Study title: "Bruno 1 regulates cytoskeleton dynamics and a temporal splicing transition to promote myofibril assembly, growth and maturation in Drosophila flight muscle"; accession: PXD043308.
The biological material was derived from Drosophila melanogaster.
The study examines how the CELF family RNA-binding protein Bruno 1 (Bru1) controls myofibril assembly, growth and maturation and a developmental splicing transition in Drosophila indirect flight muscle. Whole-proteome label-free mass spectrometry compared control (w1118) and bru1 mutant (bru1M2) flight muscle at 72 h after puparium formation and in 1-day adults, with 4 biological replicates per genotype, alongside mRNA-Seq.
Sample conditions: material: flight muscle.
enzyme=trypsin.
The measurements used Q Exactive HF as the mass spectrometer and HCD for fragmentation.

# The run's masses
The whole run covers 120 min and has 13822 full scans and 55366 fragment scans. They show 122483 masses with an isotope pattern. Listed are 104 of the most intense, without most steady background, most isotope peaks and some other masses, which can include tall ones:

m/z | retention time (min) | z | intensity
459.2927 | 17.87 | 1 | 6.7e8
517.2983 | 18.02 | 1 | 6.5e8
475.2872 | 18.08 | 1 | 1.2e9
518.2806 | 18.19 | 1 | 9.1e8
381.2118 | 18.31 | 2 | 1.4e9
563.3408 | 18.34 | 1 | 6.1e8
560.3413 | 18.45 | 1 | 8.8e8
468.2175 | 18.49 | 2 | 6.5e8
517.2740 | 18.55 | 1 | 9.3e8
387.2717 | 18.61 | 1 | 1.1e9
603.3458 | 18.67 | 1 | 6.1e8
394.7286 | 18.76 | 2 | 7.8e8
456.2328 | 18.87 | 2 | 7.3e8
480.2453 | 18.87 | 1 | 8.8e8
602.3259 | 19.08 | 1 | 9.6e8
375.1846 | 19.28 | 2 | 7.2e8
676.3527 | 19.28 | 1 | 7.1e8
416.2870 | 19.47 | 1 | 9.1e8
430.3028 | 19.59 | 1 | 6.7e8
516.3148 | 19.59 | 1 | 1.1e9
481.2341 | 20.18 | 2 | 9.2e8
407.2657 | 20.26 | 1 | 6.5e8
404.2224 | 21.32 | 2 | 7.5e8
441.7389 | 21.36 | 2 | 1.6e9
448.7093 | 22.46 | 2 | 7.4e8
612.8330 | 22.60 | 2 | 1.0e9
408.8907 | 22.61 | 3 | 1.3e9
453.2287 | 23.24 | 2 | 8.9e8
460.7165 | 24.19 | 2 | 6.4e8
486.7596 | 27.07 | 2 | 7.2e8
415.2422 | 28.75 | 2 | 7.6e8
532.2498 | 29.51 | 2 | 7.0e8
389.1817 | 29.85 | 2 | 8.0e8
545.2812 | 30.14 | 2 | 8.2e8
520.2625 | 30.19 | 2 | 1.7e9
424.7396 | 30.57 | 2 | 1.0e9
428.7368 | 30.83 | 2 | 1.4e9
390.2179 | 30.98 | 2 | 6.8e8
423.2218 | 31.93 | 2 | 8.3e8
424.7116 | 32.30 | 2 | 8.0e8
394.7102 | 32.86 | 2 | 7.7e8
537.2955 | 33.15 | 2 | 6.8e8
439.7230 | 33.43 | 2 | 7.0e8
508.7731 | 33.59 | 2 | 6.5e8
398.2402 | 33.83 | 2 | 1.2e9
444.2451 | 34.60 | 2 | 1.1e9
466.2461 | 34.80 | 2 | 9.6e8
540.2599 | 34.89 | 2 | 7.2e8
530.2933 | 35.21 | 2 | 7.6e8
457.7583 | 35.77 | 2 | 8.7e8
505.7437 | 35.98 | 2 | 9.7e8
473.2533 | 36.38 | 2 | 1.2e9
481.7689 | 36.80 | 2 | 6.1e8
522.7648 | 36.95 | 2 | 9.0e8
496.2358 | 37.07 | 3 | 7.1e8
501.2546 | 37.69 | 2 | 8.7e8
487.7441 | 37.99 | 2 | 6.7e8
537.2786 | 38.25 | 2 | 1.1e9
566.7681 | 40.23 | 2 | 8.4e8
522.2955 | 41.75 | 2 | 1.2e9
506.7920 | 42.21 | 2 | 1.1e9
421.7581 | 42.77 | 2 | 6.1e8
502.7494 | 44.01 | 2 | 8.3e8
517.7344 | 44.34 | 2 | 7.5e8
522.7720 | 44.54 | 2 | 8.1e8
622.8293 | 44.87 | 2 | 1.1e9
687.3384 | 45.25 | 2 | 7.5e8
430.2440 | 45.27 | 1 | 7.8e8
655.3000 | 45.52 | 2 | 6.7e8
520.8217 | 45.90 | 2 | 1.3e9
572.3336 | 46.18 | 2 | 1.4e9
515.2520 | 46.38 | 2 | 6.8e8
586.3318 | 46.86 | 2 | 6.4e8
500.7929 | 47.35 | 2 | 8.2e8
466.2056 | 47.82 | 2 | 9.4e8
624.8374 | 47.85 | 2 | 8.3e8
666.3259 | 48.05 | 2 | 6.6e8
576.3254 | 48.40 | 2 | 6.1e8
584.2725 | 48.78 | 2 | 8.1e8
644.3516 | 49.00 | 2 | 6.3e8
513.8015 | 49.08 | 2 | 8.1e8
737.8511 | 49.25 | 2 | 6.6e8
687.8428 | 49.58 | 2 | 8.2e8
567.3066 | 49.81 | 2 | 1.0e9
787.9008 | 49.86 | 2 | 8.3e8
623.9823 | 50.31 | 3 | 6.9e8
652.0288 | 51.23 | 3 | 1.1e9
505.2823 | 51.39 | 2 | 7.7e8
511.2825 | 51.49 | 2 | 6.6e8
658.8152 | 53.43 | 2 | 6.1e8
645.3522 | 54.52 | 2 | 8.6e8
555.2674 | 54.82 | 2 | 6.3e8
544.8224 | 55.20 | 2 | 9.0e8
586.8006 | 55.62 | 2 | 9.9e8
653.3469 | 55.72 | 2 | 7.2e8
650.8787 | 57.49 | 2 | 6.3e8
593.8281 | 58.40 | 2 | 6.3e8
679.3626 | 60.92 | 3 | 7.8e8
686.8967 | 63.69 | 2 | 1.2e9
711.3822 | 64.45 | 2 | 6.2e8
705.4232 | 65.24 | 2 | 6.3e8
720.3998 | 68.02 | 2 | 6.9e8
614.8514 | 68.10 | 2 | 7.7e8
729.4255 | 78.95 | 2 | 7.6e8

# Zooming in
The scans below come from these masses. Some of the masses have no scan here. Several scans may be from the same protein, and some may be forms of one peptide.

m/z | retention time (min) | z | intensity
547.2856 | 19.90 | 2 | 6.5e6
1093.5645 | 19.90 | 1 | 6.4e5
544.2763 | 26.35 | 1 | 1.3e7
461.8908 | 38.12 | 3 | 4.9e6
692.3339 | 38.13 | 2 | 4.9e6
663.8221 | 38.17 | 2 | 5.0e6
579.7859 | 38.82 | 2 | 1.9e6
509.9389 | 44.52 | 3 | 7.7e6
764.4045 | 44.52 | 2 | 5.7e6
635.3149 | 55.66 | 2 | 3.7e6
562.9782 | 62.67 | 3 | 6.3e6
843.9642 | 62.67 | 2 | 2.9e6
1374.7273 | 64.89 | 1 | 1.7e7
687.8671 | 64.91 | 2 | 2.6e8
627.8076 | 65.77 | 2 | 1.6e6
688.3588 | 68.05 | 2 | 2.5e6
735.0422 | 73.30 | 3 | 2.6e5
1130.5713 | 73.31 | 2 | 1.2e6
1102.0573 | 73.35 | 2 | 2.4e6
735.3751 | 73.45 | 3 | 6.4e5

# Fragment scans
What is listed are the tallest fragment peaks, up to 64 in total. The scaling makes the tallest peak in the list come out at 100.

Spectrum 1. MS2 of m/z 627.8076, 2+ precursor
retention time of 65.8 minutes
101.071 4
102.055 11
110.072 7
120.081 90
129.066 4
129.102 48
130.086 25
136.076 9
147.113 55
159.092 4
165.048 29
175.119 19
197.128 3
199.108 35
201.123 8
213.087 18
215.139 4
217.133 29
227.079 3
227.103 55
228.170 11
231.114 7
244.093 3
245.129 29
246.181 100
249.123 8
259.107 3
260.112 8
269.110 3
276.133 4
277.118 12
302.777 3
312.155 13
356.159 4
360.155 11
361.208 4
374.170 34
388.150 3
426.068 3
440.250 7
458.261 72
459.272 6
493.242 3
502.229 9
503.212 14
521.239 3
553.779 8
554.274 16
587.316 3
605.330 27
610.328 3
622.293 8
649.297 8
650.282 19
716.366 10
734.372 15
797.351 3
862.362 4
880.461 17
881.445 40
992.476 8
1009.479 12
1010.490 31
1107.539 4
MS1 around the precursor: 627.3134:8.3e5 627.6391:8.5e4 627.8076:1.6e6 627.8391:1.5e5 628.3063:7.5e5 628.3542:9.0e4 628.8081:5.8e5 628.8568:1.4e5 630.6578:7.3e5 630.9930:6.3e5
Ranked matches: {"FPEFQ[+0.9840]FPDVK": 0.99}
From: ATP synthase-coupling factor 6, mitochondrial (ATPsynCF6, Q24407)
Identified fragments: 246.181: y2; 120.081: immonium F; 458.261: y4; 147.113: y1; 227.103: int PE; 129.102: y1-18; 881.445: y7; 199.108: int PE-28; 374.170: b3; 1010.490: y8; 245.129: b2; 217.133: a2; 605.330: y5; 130.086: y1-17; 650.282: b5; 213.087: int PD; 554.274: y9^2+; 734.372: y6; 503.212: int PEFQ[+0.9840]; 312.155: int PDV; 277.118: int EF; 102.055: immonium E; 228.170: y2-18; 360.155: int FPD; 716.366: y6-18; 992.476: y8-18; 249.123: int EF-28; 440.250: y4-18; 1107.539: y9; 361.208: y3; 356.159: b3-18; 521.239: b4; 797.351: b6; 493.242: a4; 587.316: y5-18; 259.107: int EF-18

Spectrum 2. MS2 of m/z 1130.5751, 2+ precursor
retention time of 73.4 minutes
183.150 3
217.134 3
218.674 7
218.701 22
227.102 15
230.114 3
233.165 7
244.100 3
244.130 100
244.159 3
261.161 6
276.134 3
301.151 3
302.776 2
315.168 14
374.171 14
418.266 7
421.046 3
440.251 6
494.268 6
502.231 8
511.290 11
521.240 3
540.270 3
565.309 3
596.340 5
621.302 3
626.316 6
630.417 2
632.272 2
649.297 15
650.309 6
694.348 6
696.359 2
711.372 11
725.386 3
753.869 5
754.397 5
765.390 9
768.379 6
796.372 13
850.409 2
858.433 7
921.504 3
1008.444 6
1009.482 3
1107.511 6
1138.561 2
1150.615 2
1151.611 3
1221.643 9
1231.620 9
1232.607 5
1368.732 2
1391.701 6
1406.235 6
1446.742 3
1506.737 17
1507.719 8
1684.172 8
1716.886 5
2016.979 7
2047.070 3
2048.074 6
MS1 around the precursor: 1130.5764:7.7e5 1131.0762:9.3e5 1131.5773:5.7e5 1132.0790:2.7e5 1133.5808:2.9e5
Ranked matches: {"FPEFQFPDVK[+57.0215]VDPITQAPQ": 0.75, "anything else": 0.25}
From: ATP synthase-coupling factor 6, mitochondrial (ATPsynCF6, Q24407), if the peptide is right
Identified fragments: 244.130: y2; 1506.737: b12; 227.102: y2-17; 649.297: b5; 374.171: b3; 315.168: y3; 796.372: b6; 511.290: int PITQA; 711.372: int PDVK[+57.0215]VD; 502.231: int PEFQ; 2016.979: b17; 440.251: int PITQ; 1107.511: b9; 1391.701: b11; 1008.444: b8; 754.397: y7; 596.340: int PDVK[+57.0215]V; 753.869: b12^2+; 1716.886: b14; 217.134: a2; 621.302: a5; 276.134: int FQ; 1446.742: y13-18; 230.114: int TQ; 301.151: int TQA; 521.240: b4; 696.359: b11^2+; 632.272: b5-17; 850.409: b14-17^2+

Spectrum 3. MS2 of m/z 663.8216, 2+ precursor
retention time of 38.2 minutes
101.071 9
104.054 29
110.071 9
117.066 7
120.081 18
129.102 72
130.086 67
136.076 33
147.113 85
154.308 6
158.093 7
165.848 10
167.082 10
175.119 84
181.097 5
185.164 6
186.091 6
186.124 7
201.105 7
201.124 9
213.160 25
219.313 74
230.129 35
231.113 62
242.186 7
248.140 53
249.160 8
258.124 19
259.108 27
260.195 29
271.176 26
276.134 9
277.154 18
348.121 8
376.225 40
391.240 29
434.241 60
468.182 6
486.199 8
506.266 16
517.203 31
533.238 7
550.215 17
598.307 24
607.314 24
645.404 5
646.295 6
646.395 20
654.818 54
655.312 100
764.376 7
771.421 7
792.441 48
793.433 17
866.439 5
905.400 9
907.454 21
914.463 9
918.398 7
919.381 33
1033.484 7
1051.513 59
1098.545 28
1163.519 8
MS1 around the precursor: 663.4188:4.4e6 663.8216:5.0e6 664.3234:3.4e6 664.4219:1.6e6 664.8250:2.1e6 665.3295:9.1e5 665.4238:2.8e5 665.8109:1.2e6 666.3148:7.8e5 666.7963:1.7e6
Ranked matches: {"QFGSDGKTDMLK": 0.99}
From: ATP synthase-coupling factor 6, mitochondrial (ATPsynCF6, Q24407)
Identified fragments: 655.312: parent-17^2+; 147.113: y1; 129.102: y1-18; 130.086: y1-17; 1051.513: y10; 654.818: parent-18^2+; 248.140: a2; 792.441: y7; 919.381: b9-17; 517.203: b5-18; 104.054: immonium M; 391.240: y3; 260.195: y2; 259.108: b2-17; 607.314: y5; 907.454: y8; 258.124: b2-18; 120.081: immonium F; 506.266: y4; 276.134: b2; 101.071: a1; 1163.519: b11-17; 348.121: int TDM; 186.124: int GK; 918.398: b9-18; 242.186: y2-18; 1033.484: y10-18

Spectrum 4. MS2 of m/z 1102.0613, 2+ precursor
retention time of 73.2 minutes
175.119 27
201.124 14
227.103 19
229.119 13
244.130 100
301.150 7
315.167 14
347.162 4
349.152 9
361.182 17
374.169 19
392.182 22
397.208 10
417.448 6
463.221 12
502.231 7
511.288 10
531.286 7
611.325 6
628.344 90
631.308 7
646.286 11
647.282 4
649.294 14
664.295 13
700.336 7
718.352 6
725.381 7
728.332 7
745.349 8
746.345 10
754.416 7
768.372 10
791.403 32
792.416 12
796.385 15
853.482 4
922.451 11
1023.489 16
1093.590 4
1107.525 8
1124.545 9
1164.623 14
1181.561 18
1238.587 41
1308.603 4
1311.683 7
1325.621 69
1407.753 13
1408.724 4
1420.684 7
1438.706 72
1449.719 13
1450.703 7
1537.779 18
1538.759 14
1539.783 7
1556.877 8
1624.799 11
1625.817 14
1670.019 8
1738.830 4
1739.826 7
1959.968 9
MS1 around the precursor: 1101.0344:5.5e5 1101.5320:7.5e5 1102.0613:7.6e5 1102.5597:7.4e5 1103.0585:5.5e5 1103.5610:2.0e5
Ranked matches: {"FPEFQFPDVKVDPITQAPQ": 0.90}
From: ATP synthase-coupling factor 6, mitochondrial (ATPsynCF6, Q24407)
Identified fragments: 244.130: y2; 374.169: b3; 227.103: y2-17; 1537.779: y14-17; 649.294: b5; 315.167: y3; 1407.753: y13; 1449.719: b12; 511.288: int PITQA; 1959.968: b17; 1107.525: b9; 502.231: int PEFQ; 754.416: y7; 301.150: int TQA
Likely co-fragmented peptide: DLYANSVLSGGTTMYPGIADR (2+), giving 175.119: y1; 229.119: b2; 361.182: y3; 392.182: b3; 463.221: b4; 531.286: y5; 628.344: y6; 664.295: b6; 791.403: y7; 922.451: y8; 1023.489: y9; 1124.545: y10; 1181.561: y11; 1238.587: y12; 1325.621: y13; 1438.706: y14; 1624.799: y16

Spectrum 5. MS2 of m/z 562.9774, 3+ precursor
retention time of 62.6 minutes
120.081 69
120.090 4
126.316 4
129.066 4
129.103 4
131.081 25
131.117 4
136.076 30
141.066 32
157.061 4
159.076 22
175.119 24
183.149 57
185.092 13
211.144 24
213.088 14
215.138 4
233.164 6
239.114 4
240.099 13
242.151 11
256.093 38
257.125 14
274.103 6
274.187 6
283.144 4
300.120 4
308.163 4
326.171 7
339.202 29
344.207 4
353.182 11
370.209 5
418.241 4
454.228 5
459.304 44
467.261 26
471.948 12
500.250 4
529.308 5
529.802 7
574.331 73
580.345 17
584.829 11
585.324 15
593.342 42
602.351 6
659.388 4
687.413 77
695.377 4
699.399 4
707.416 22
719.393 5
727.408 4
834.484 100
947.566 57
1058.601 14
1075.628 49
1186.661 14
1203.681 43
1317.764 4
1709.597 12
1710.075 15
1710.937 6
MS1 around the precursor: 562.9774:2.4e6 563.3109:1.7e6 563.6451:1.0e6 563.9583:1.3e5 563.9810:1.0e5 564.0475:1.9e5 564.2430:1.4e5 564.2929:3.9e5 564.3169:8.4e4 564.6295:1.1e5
Ranked matches: {"ASDPIQQLFLDK[+57.0215]VR": 0.90}
From: ATP synthase-coupling factor 6, mitochondrial (ATPsynCF6, Q24407)
Identified fragments: 834.484: y6; 687.413: y5; 574.331: y4; 120.081: immonium F; 947.566: y7; 183.149: int PI-28; 1075.628: y8; 459.304: y3; 1203.681: y9; 593.342: y9-18^2+; 256.093: b3-18; 141.066: b2-18; 339.202: int PIQ; 467.261: int PIQQ; 131.081: a2; 211.144: int PI; 175.119: y1; 159.076: b2; 707.416: y11^2+; 580.345: int PIQQL; 257.125: int QQ; 1058.601: y8-17; 1186.661: y9-17; 213.088: int DP; 185.092: int DP-28; 471.948: y11^3+; 242.151: int IQ; 326.171: int DPI; 529.802: y8-17^2+; 602.351: y9^2+; 274.103: b3; 274.187: y2; 370.209: int IQQ; 529.308: y8-18^2+; 454.228: int DPIQ; 300.120: int SDP; 344.207: y5^2+

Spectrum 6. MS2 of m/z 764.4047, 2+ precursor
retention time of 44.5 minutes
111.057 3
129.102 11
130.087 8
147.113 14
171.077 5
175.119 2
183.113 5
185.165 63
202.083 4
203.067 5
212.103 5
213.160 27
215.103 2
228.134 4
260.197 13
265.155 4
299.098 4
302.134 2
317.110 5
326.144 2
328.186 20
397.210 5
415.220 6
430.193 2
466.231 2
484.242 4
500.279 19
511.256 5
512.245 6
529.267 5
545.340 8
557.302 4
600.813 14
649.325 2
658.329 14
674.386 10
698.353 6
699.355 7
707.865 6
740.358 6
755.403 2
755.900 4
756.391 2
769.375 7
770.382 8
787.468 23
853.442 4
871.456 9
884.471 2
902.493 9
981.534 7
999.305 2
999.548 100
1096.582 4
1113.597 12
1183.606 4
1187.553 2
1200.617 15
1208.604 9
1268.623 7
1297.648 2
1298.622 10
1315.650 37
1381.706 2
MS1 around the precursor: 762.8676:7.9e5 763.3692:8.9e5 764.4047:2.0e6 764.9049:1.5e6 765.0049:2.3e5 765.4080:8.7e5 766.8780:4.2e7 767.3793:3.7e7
Ranked matches: {"LVDSNPDIERELK": 0.99}
From: ATP synthase-coupling factor 6, mitochondrial (ATPsynCF6, Q24407)
Identified fragments: 999.548: y8; 185.165: a2; 1315.650: y11; 213.160: b2; 787.468: y6; 328.186: b3; 500.279: y8^2+; 1200.617: y10; 658.329: y11^2+; 600.813: y10^2+; 147.113: y1; 260.197: y2; 1113.597: y9; 129.102: y1-18; 674.386: y5; 1298.622: y11-17; 902.493: y7; 545.340: y4; 130.087: y1-17; 1268.623: b11; 981.534: y8-18; 699.355: y12-17^2+; 740.358: int PDIERE; 512.245: b5-17; 707.865: y12^2+; 415.220: b4; 397.210: b4-18; 212.103: int NP; 317.110: int DSN; 511.256: b5-18; 203.067: int DS; 529.267: b5; 1096.582: y9-17; 202.083: int SN; 299.098: int DSN-18; 755.900: parent-17^2+; 557.302: y9^2+; 1183.606: y10-17; 1381.706: b12; 215.103: int VD; 755.403: parent-18^2+; 1297.648: y11-18; 649.325: y11-18^2+; 884.471: y7-18; 302.134: int VDS

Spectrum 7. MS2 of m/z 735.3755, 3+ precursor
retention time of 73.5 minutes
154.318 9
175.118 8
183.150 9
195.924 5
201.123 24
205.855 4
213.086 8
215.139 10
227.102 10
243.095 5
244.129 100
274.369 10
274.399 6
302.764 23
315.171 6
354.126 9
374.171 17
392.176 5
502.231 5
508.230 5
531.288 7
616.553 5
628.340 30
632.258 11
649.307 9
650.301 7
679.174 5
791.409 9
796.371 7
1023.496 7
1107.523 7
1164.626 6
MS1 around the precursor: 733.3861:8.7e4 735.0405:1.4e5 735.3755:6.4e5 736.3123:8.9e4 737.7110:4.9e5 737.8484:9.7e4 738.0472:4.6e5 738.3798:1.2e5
Ranked matches: {"FPEFQFPDVKVDPITQAPQ selected as M+1": 0.90}
From: ATP synthase-coupling factor 6, mitochondrial (ATPsynCF6, Q24407)
Identified fragments: 244.129: y2; 374.171: b3; 227.102: y2-17; 215.139: int IT; 649.307: b5; 213.086: int PD; 796.371: b6; 1107.523: b9; 315.171: y3; 502.231: int PEFQ

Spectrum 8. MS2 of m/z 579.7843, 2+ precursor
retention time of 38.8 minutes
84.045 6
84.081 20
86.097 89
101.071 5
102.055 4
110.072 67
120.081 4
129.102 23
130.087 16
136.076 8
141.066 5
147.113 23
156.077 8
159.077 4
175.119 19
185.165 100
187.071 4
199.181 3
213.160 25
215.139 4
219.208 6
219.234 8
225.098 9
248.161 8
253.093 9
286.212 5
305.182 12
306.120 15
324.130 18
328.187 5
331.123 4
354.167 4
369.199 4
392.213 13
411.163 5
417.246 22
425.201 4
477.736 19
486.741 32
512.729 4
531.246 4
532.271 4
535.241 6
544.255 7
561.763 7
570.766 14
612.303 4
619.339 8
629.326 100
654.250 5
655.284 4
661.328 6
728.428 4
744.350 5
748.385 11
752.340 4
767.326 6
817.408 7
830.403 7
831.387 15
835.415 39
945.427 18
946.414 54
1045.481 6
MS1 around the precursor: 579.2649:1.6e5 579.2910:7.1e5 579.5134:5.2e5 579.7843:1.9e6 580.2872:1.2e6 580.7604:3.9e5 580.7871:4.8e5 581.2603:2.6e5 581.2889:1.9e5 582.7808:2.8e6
Against scan 6, this peptide measures about 369.24 Da lighter. Shared peaks include that scan's b2 and b3. Shifted by that mass: scan 6's y9 to 744.350 (y6 here), y10 to 831.387 (y7 here), y11 to 946.414 (y8 here).
Ranked matches: {"LVDSN[+0.9840]PDIER": 0.99}
From: ATP synthase-coupling factor 6, mitochondrial (ATPsynCF6, Q24407)
Identified fragments: 629.326: y5; 185.165: a2; 86.097: immonium L/I; 946.414: y8; 213.160: b2; 417.246: y3; 175.119: y1; 831.387: y7; 84.045: immonium E-18; 1045.481: y9; 328.187: b3; 744.350: y6; 532.271: y4; 102.055: immonium E; 612.303: y5-17

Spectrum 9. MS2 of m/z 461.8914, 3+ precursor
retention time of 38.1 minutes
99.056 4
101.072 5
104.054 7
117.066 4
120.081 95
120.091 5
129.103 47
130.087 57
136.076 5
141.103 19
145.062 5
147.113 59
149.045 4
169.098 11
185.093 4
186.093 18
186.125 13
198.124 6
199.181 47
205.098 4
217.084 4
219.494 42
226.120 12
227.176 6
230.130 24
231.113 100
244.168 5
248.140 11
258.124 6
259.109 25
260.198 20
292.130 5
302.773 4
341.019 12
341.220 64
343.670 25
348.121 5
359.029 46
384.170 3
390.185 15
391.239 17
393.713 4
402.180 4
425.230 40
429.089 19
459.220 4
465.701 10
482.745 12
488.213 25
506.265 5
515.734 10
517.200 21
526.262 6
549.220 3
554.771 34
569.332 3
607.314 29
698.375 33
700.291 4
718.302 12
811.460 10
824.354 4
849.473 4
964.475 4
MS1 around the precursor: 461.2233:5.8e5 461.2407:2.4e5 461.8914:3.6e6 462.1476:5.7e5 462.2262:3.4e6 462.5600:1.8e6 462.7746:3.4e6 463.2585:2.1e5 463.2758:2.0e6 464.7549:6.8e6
Relative to scan 3, this peptide measures about 57.02 Da heavier. Shared peaks include scan 3's y1, y2, y3, y4 and y5. Moved by the same mass: scan 3's y8 to 964.475.
Ranked matches: {"QFGSDGK[+57.0215]TDMLK": 0.75, "anything else": 0.25}
From: ATP synthase-coupling factor 6, mitochondrial (ATPsynCF6, Q24407), if the peptide is right
Identified fragments: 120.081: immonium F; 147.113: y1; 130.087: y1-17; 129.103: y1-18; 425.230: y7^2+; 554.771: y10^2+; 607.314: y5; 259.109: b2-17; 488.213: b9-18^2+; 260.198: y2; 391.239: y3; 482.745: y8^2+; 248.140: a2; 104.054: immonium M; 526.262: y9^2+; 258.124: b2-18; 145.062: int GS; 292.130: int FGS; 506.265: y4; 348.121: int TDM; 101.072: a1; 117.066: int GS-28; 964.475: y8; 459.220: int DGK[+57.0215]T; 217.084: int TD; 205.098: int FG; 402.180: b4-18

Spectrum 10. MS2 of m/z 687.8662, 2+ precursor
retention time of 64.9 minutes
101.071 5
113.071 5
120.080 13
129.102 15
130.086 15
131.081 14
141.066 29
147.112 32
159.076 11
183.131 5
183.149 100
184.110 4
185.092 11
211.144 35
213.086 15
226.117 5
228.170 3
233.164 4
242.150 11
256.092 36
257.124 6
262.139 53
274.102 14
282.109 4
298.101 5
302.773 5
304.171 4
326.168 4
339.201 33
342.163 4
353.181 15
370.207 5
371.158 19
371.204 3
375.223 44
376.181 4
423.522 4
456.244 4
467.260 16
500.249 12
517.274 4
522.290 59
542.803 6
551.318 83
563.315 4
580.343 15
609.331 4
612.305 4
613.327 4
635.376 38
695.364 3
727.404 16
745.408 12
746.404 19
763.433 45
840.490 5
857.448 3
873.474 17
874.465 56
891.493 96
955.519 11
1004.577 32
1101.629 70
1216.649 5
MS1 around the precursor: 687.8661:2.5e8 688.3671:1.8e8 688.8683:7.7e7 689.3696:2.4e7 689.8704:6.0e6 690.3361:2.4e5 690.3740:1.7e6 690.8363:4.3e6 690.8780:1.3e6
Relative to scan 5, this peptide measures about 312.19 Da lighter. Shared peaks include that scan's b2 and b3. Shifted by that mass: scan 5's y3 to 147.112 (y1 here), y4 to 262.139 (y2 here), y5 to 375.223 (y3 here), y6 to 522.290 (y4 here), y7 to 635.376 (y5 here).
Ranked matches: {"ASDPIQQLFLDK": 0.99}
From: ATP synthase-coupling factor 6, mitochondrial (ATPsynCF6, Q24407)
Identified fragments: 183.149: int PI-28; 891.493: y7; 551.318: y9^2+; 1101.629: y9; 522.290: y4; 874.465: y7-17; 262.139: y2; 763.433: y6; 375.223: y3; 635.376: y5; 256.092: b3-18; 211.144: int PI; 339.201: int PIQ; 147.112: y1; 1004.577: y8; 141.066: b2-18; 746.404: y6-17; 371.158: b4; 873.474: y7-18; 467.260: int PIQQ; 580.343: int PIQQL; 130.086: y1-17; 129.102: y1-18; 213.086: int DP; 131.081: a2; 274.102: b3; 120.080: immonium F; 159.076: b2; 242.150: int IQ; 185.092: int DP-28; 257.124: int QQ; 542.803: y9-17^2+; 370.207: int IQQ; 1216.649: y10; 101.071: immonium Q; 517.274: int QQLF; 326.168: int DPI; 612.305: b6

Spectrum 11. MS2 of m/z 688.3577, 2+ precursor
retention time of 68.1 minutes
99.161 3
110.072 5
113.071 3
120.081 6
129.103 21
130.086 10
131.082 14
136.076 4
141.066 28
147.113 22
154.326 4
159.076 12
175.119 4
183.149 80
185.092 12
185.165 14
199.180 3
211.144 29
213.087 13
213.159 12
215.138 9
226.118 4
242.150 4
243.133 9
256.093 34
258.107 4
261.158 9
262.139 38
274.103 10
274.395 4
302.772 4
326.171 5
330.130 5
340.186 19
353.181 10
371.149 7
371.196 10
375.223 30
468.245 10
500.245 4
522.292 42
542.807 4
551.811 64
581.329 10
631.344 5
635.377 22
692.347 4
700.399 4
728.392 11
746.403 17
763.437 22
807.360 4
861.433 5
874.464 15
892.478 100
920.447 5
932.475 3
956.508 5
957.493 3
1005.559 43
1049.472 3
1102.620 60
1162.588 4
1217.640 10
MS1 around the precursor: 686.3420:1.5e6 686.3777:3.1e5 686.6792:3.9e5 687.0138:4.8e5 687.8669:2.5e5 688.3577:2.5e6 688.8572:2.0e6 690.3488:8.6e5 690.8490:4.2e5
Against scan 10, this peptide measures about 0.98 Da heavier. The peaks in common include that scan's b2, b3, y1, y2, y3, y4, y5 and y6. Shifted by that mass, divided by the ion's charge: that scan's y7 to 892.478, y8 to 1005.559, y9 to 1102.620, y9^2+ to 551.811, y10 to 1217.640.
Ranked matches: {"ASDPIQ[+0.9840]QLFLDK": 0.99}
From: ATP synthase-coupling factor 6, mitochondrial (ATPsynCF6, Q24407)
Identified fragments: 892.478: y7; 183.149: int PI-28; 551.811: y9^2+; 1102.620: y9; 1005.559: y8; 522.292: y4; 262.139: y2; 256.093: b3-18; 375.223: y3; 211.144: int PI; 141.066: b2-18; 147.113: y1; 635.377: y5; 763.437: y6; 129.103: y1-18; 340.186: int PIQ[+0.9840]; 746.403: y6-17; 874.464: y7-18; 131.082: a2; 213.087: int DP; 185.092: int DP-28; 159.076: b2; 130.086: y1-17; 581.329: int PIQ[+0.9840]QL; 468.245: int PIQ[+0.9840]Q; 274.103: b3; 1217.640: y10; 243.133: int IQ[+0.9840]; 261.158: int LF; 215.138: int IQ[+0.9840]-28; 120.081: immonium F; 326.171: int DPI; 258.107: int Q[+0.9840]Q; 542.807: y9-18^2+; 242.150: int QL

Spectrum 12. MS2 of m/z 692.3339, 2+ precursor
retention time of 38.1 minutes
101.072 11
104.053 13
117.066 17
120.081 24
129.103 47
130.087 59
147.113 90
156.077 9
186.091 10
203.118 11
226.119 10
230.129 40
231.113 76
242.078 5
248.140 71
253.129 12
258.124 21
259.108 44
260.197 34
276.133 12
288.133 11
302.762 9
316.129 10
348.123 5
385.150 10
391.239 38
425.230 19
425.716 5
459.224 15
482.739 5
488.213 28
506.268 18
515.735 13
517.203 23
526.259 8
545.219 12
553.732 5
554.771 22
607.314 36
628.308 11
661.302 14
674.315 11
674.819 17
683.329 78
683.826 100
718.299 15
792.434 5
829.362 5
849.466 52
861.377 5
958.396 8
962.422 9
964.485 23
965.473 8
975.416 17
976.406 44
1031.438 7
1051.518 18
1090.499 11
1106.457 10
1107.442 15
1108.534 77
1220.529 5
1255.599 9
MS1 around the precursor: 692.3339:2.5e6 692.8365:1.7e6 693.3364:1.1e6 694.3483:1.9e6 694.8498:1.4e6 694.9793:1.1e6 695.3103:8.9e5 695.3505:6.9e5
Compared with scan 3, this peptide measures about 57.02 Da heavier. Shared peaks include that scan's b2, y1, y2, y3, y4 and y5. Moved by the same mass: that scan's y7 to 849.466, y8 to 964.485, y10 to 1108.534.
Ranked matches: {"QFGSDGK[+57.0215]TDMLK": 0.90}
From: ATP synthase-coupling factor 6, mitochondrial (ATPsynCF6, Q24407)
Identified fragments: 683.826: parent-17^2+; 147.113: y1; 683.329: parent-18^2+; 1108.534: y10; 248.140: a2; 130.087: y1-17; 849.466: y7; 129.103: y1-18; 976.406: b9-17; 259.108: b2-17; 391.239: y3; 607.314: y5; 260.197: y2; 488.213: b9-18^2+; 120.081: immonium F; 517.203: b5-18; 964.485: y8; 554.771: y10^2+; 258.124: b2-18; 425.230: y7^2+; 1051.518: y9; 506.268: y4; 975.416: b9-18; 459.224: int DGK[+57.0215]T; 1107.442: b10-17; 104.053: immonium M; 276.133: b2; 628.308: y11^2+; 101.072: a1; 1090.499: y10-18; 1106.457: b10-18; 316.129: b3-17; 1255.599: y11; 526.259: y9^2+; 553.732: b10-18^2+; 482.739: y8^2+; 348.123: int TDM; 1220.529: b11-17; 861.377: b8-17; 792.434: y6

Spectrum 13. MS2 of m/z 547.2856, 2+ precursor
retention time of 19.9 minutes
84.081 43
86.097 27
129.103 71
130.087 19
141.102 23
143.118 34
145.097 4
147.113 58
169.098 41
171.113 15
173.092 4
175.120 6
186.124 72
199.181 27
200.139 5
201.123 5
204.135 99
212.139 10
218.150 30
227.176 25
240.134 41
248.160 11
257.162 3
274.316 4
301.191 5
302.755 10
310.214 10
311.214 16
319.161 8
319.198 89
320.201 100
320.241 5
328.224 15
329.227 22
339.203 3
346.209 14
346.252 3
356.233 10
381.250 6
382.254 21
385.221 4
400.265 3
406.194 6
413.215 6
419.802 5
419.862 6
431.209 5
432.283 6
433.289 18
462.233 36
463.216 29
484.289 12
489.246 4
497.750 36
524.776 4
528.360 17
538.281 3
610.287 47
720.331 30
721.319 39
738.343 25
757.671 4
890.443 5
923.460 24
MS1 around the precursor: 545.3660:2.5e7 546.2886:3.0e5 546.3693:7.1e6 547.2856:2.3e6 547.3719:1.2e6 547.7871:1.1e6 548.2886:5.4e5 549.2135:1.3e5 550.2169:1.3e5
Ranked matches: {"VAK[+57.0215]QFGSDGK": 0.90}
From: ATP synthase-coupling factor 6, mitochondrial (ATPsynCF6, Q24407)
Identified fragments: 204.135: y2; 186.124: y2-18; 129.103: y1-18; 147.113: y1; 610.287: y6; 84.081: immonium K-17; 721.319: y7-17; 462.233: y8^2+; 497.750: y9^2+; 143.118: a2; 720.331: y7-18; 463.216: y5; 738.343: y7; 923.460: y8; 130.087: y1-17; 171.113: b2; 484.289: b4; 356.233: b3; 319.161: y3; 406.194: y4; 890.443: b8; 385.221: int AK[+57.0215]Q; 538.281: parent-18^2+; 339.203: b3-17

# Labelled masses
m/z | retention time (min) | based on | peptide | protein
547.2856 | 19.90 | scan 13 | VAK[+57.0215]QFGSDGK | ATPsynCF6
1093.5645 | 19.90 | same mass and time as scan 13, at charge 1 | VAK[+57.0215]QFGSDGK | ATPsynCF6
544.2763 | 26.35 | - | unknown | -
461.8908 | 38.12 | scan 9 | QFGSDGK[+57.0215]TDMLK (uncertain) | ATPsynCF6, if the peptide is right
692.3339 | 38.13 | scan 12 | QFGSDGK[+57.0215]TDMLK | ATPsynCF6
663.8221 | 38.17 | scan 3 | QFGSDGKTDMLK | ATPsynCF6
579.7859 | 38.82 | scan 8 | LVDSN[+0.9840]PDIER | ATPsynCF6
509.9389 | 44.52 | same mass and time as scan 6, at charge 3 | LVDSNPDIERELK | ATPsynCF6
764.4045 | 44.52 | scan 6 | LVDSNPDIERELK | ATPsynCF6
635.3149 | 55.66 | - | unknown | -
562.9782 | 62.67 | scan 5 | ASDPIQQLFLDK[+57.0215]VR | ATPsynCF6
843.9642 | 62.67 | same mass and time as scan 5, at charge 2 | ASDPIQQLFLDK[+57.0215]VR | ATPsynCF6
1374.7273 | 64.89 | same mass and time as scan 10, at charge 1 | ASDPIQQLFLDK | ATPsynCF6
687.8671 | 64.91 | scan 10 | ASDPIQQLFLDK | ATPsynCF6
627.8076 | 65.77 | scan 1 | FPEFQ[+0.9840]FPDVK | ATPsynCF6
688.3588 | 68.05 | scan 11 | ASDPIQ[+0.9840]QLFLDK | ATPsynCF6
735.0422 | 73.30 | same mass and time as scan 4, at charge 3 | FPEFQFPDVKVDPITQAPQ | ATPsynCF6
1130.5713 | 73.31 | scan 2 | FPEFQFPDVK[+57.0215]VDPITQAPQ (uncertain) | ATPsynCF6, if the peptide is right
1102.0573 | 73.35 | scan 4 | FPEFQFPDVKVDPITQAPQ | ATPsynCF6
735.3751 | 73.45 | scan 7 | FPEFQFPDVKVDPITQAPQ selected as M+1 | ATPsynCF6

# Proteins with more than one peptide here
- Scans 1, 3, 4, 5, 6, 7, 8, 10, 11, 12 and 13: 8 peptides of ATP synthase-coupling factor 6, mitochondrial (ATPsynCF6, Q24407). These scans cover residues 31-44, 55-67 and 73-106 of its 106 residues. Scans 2 and 9 may belong here too.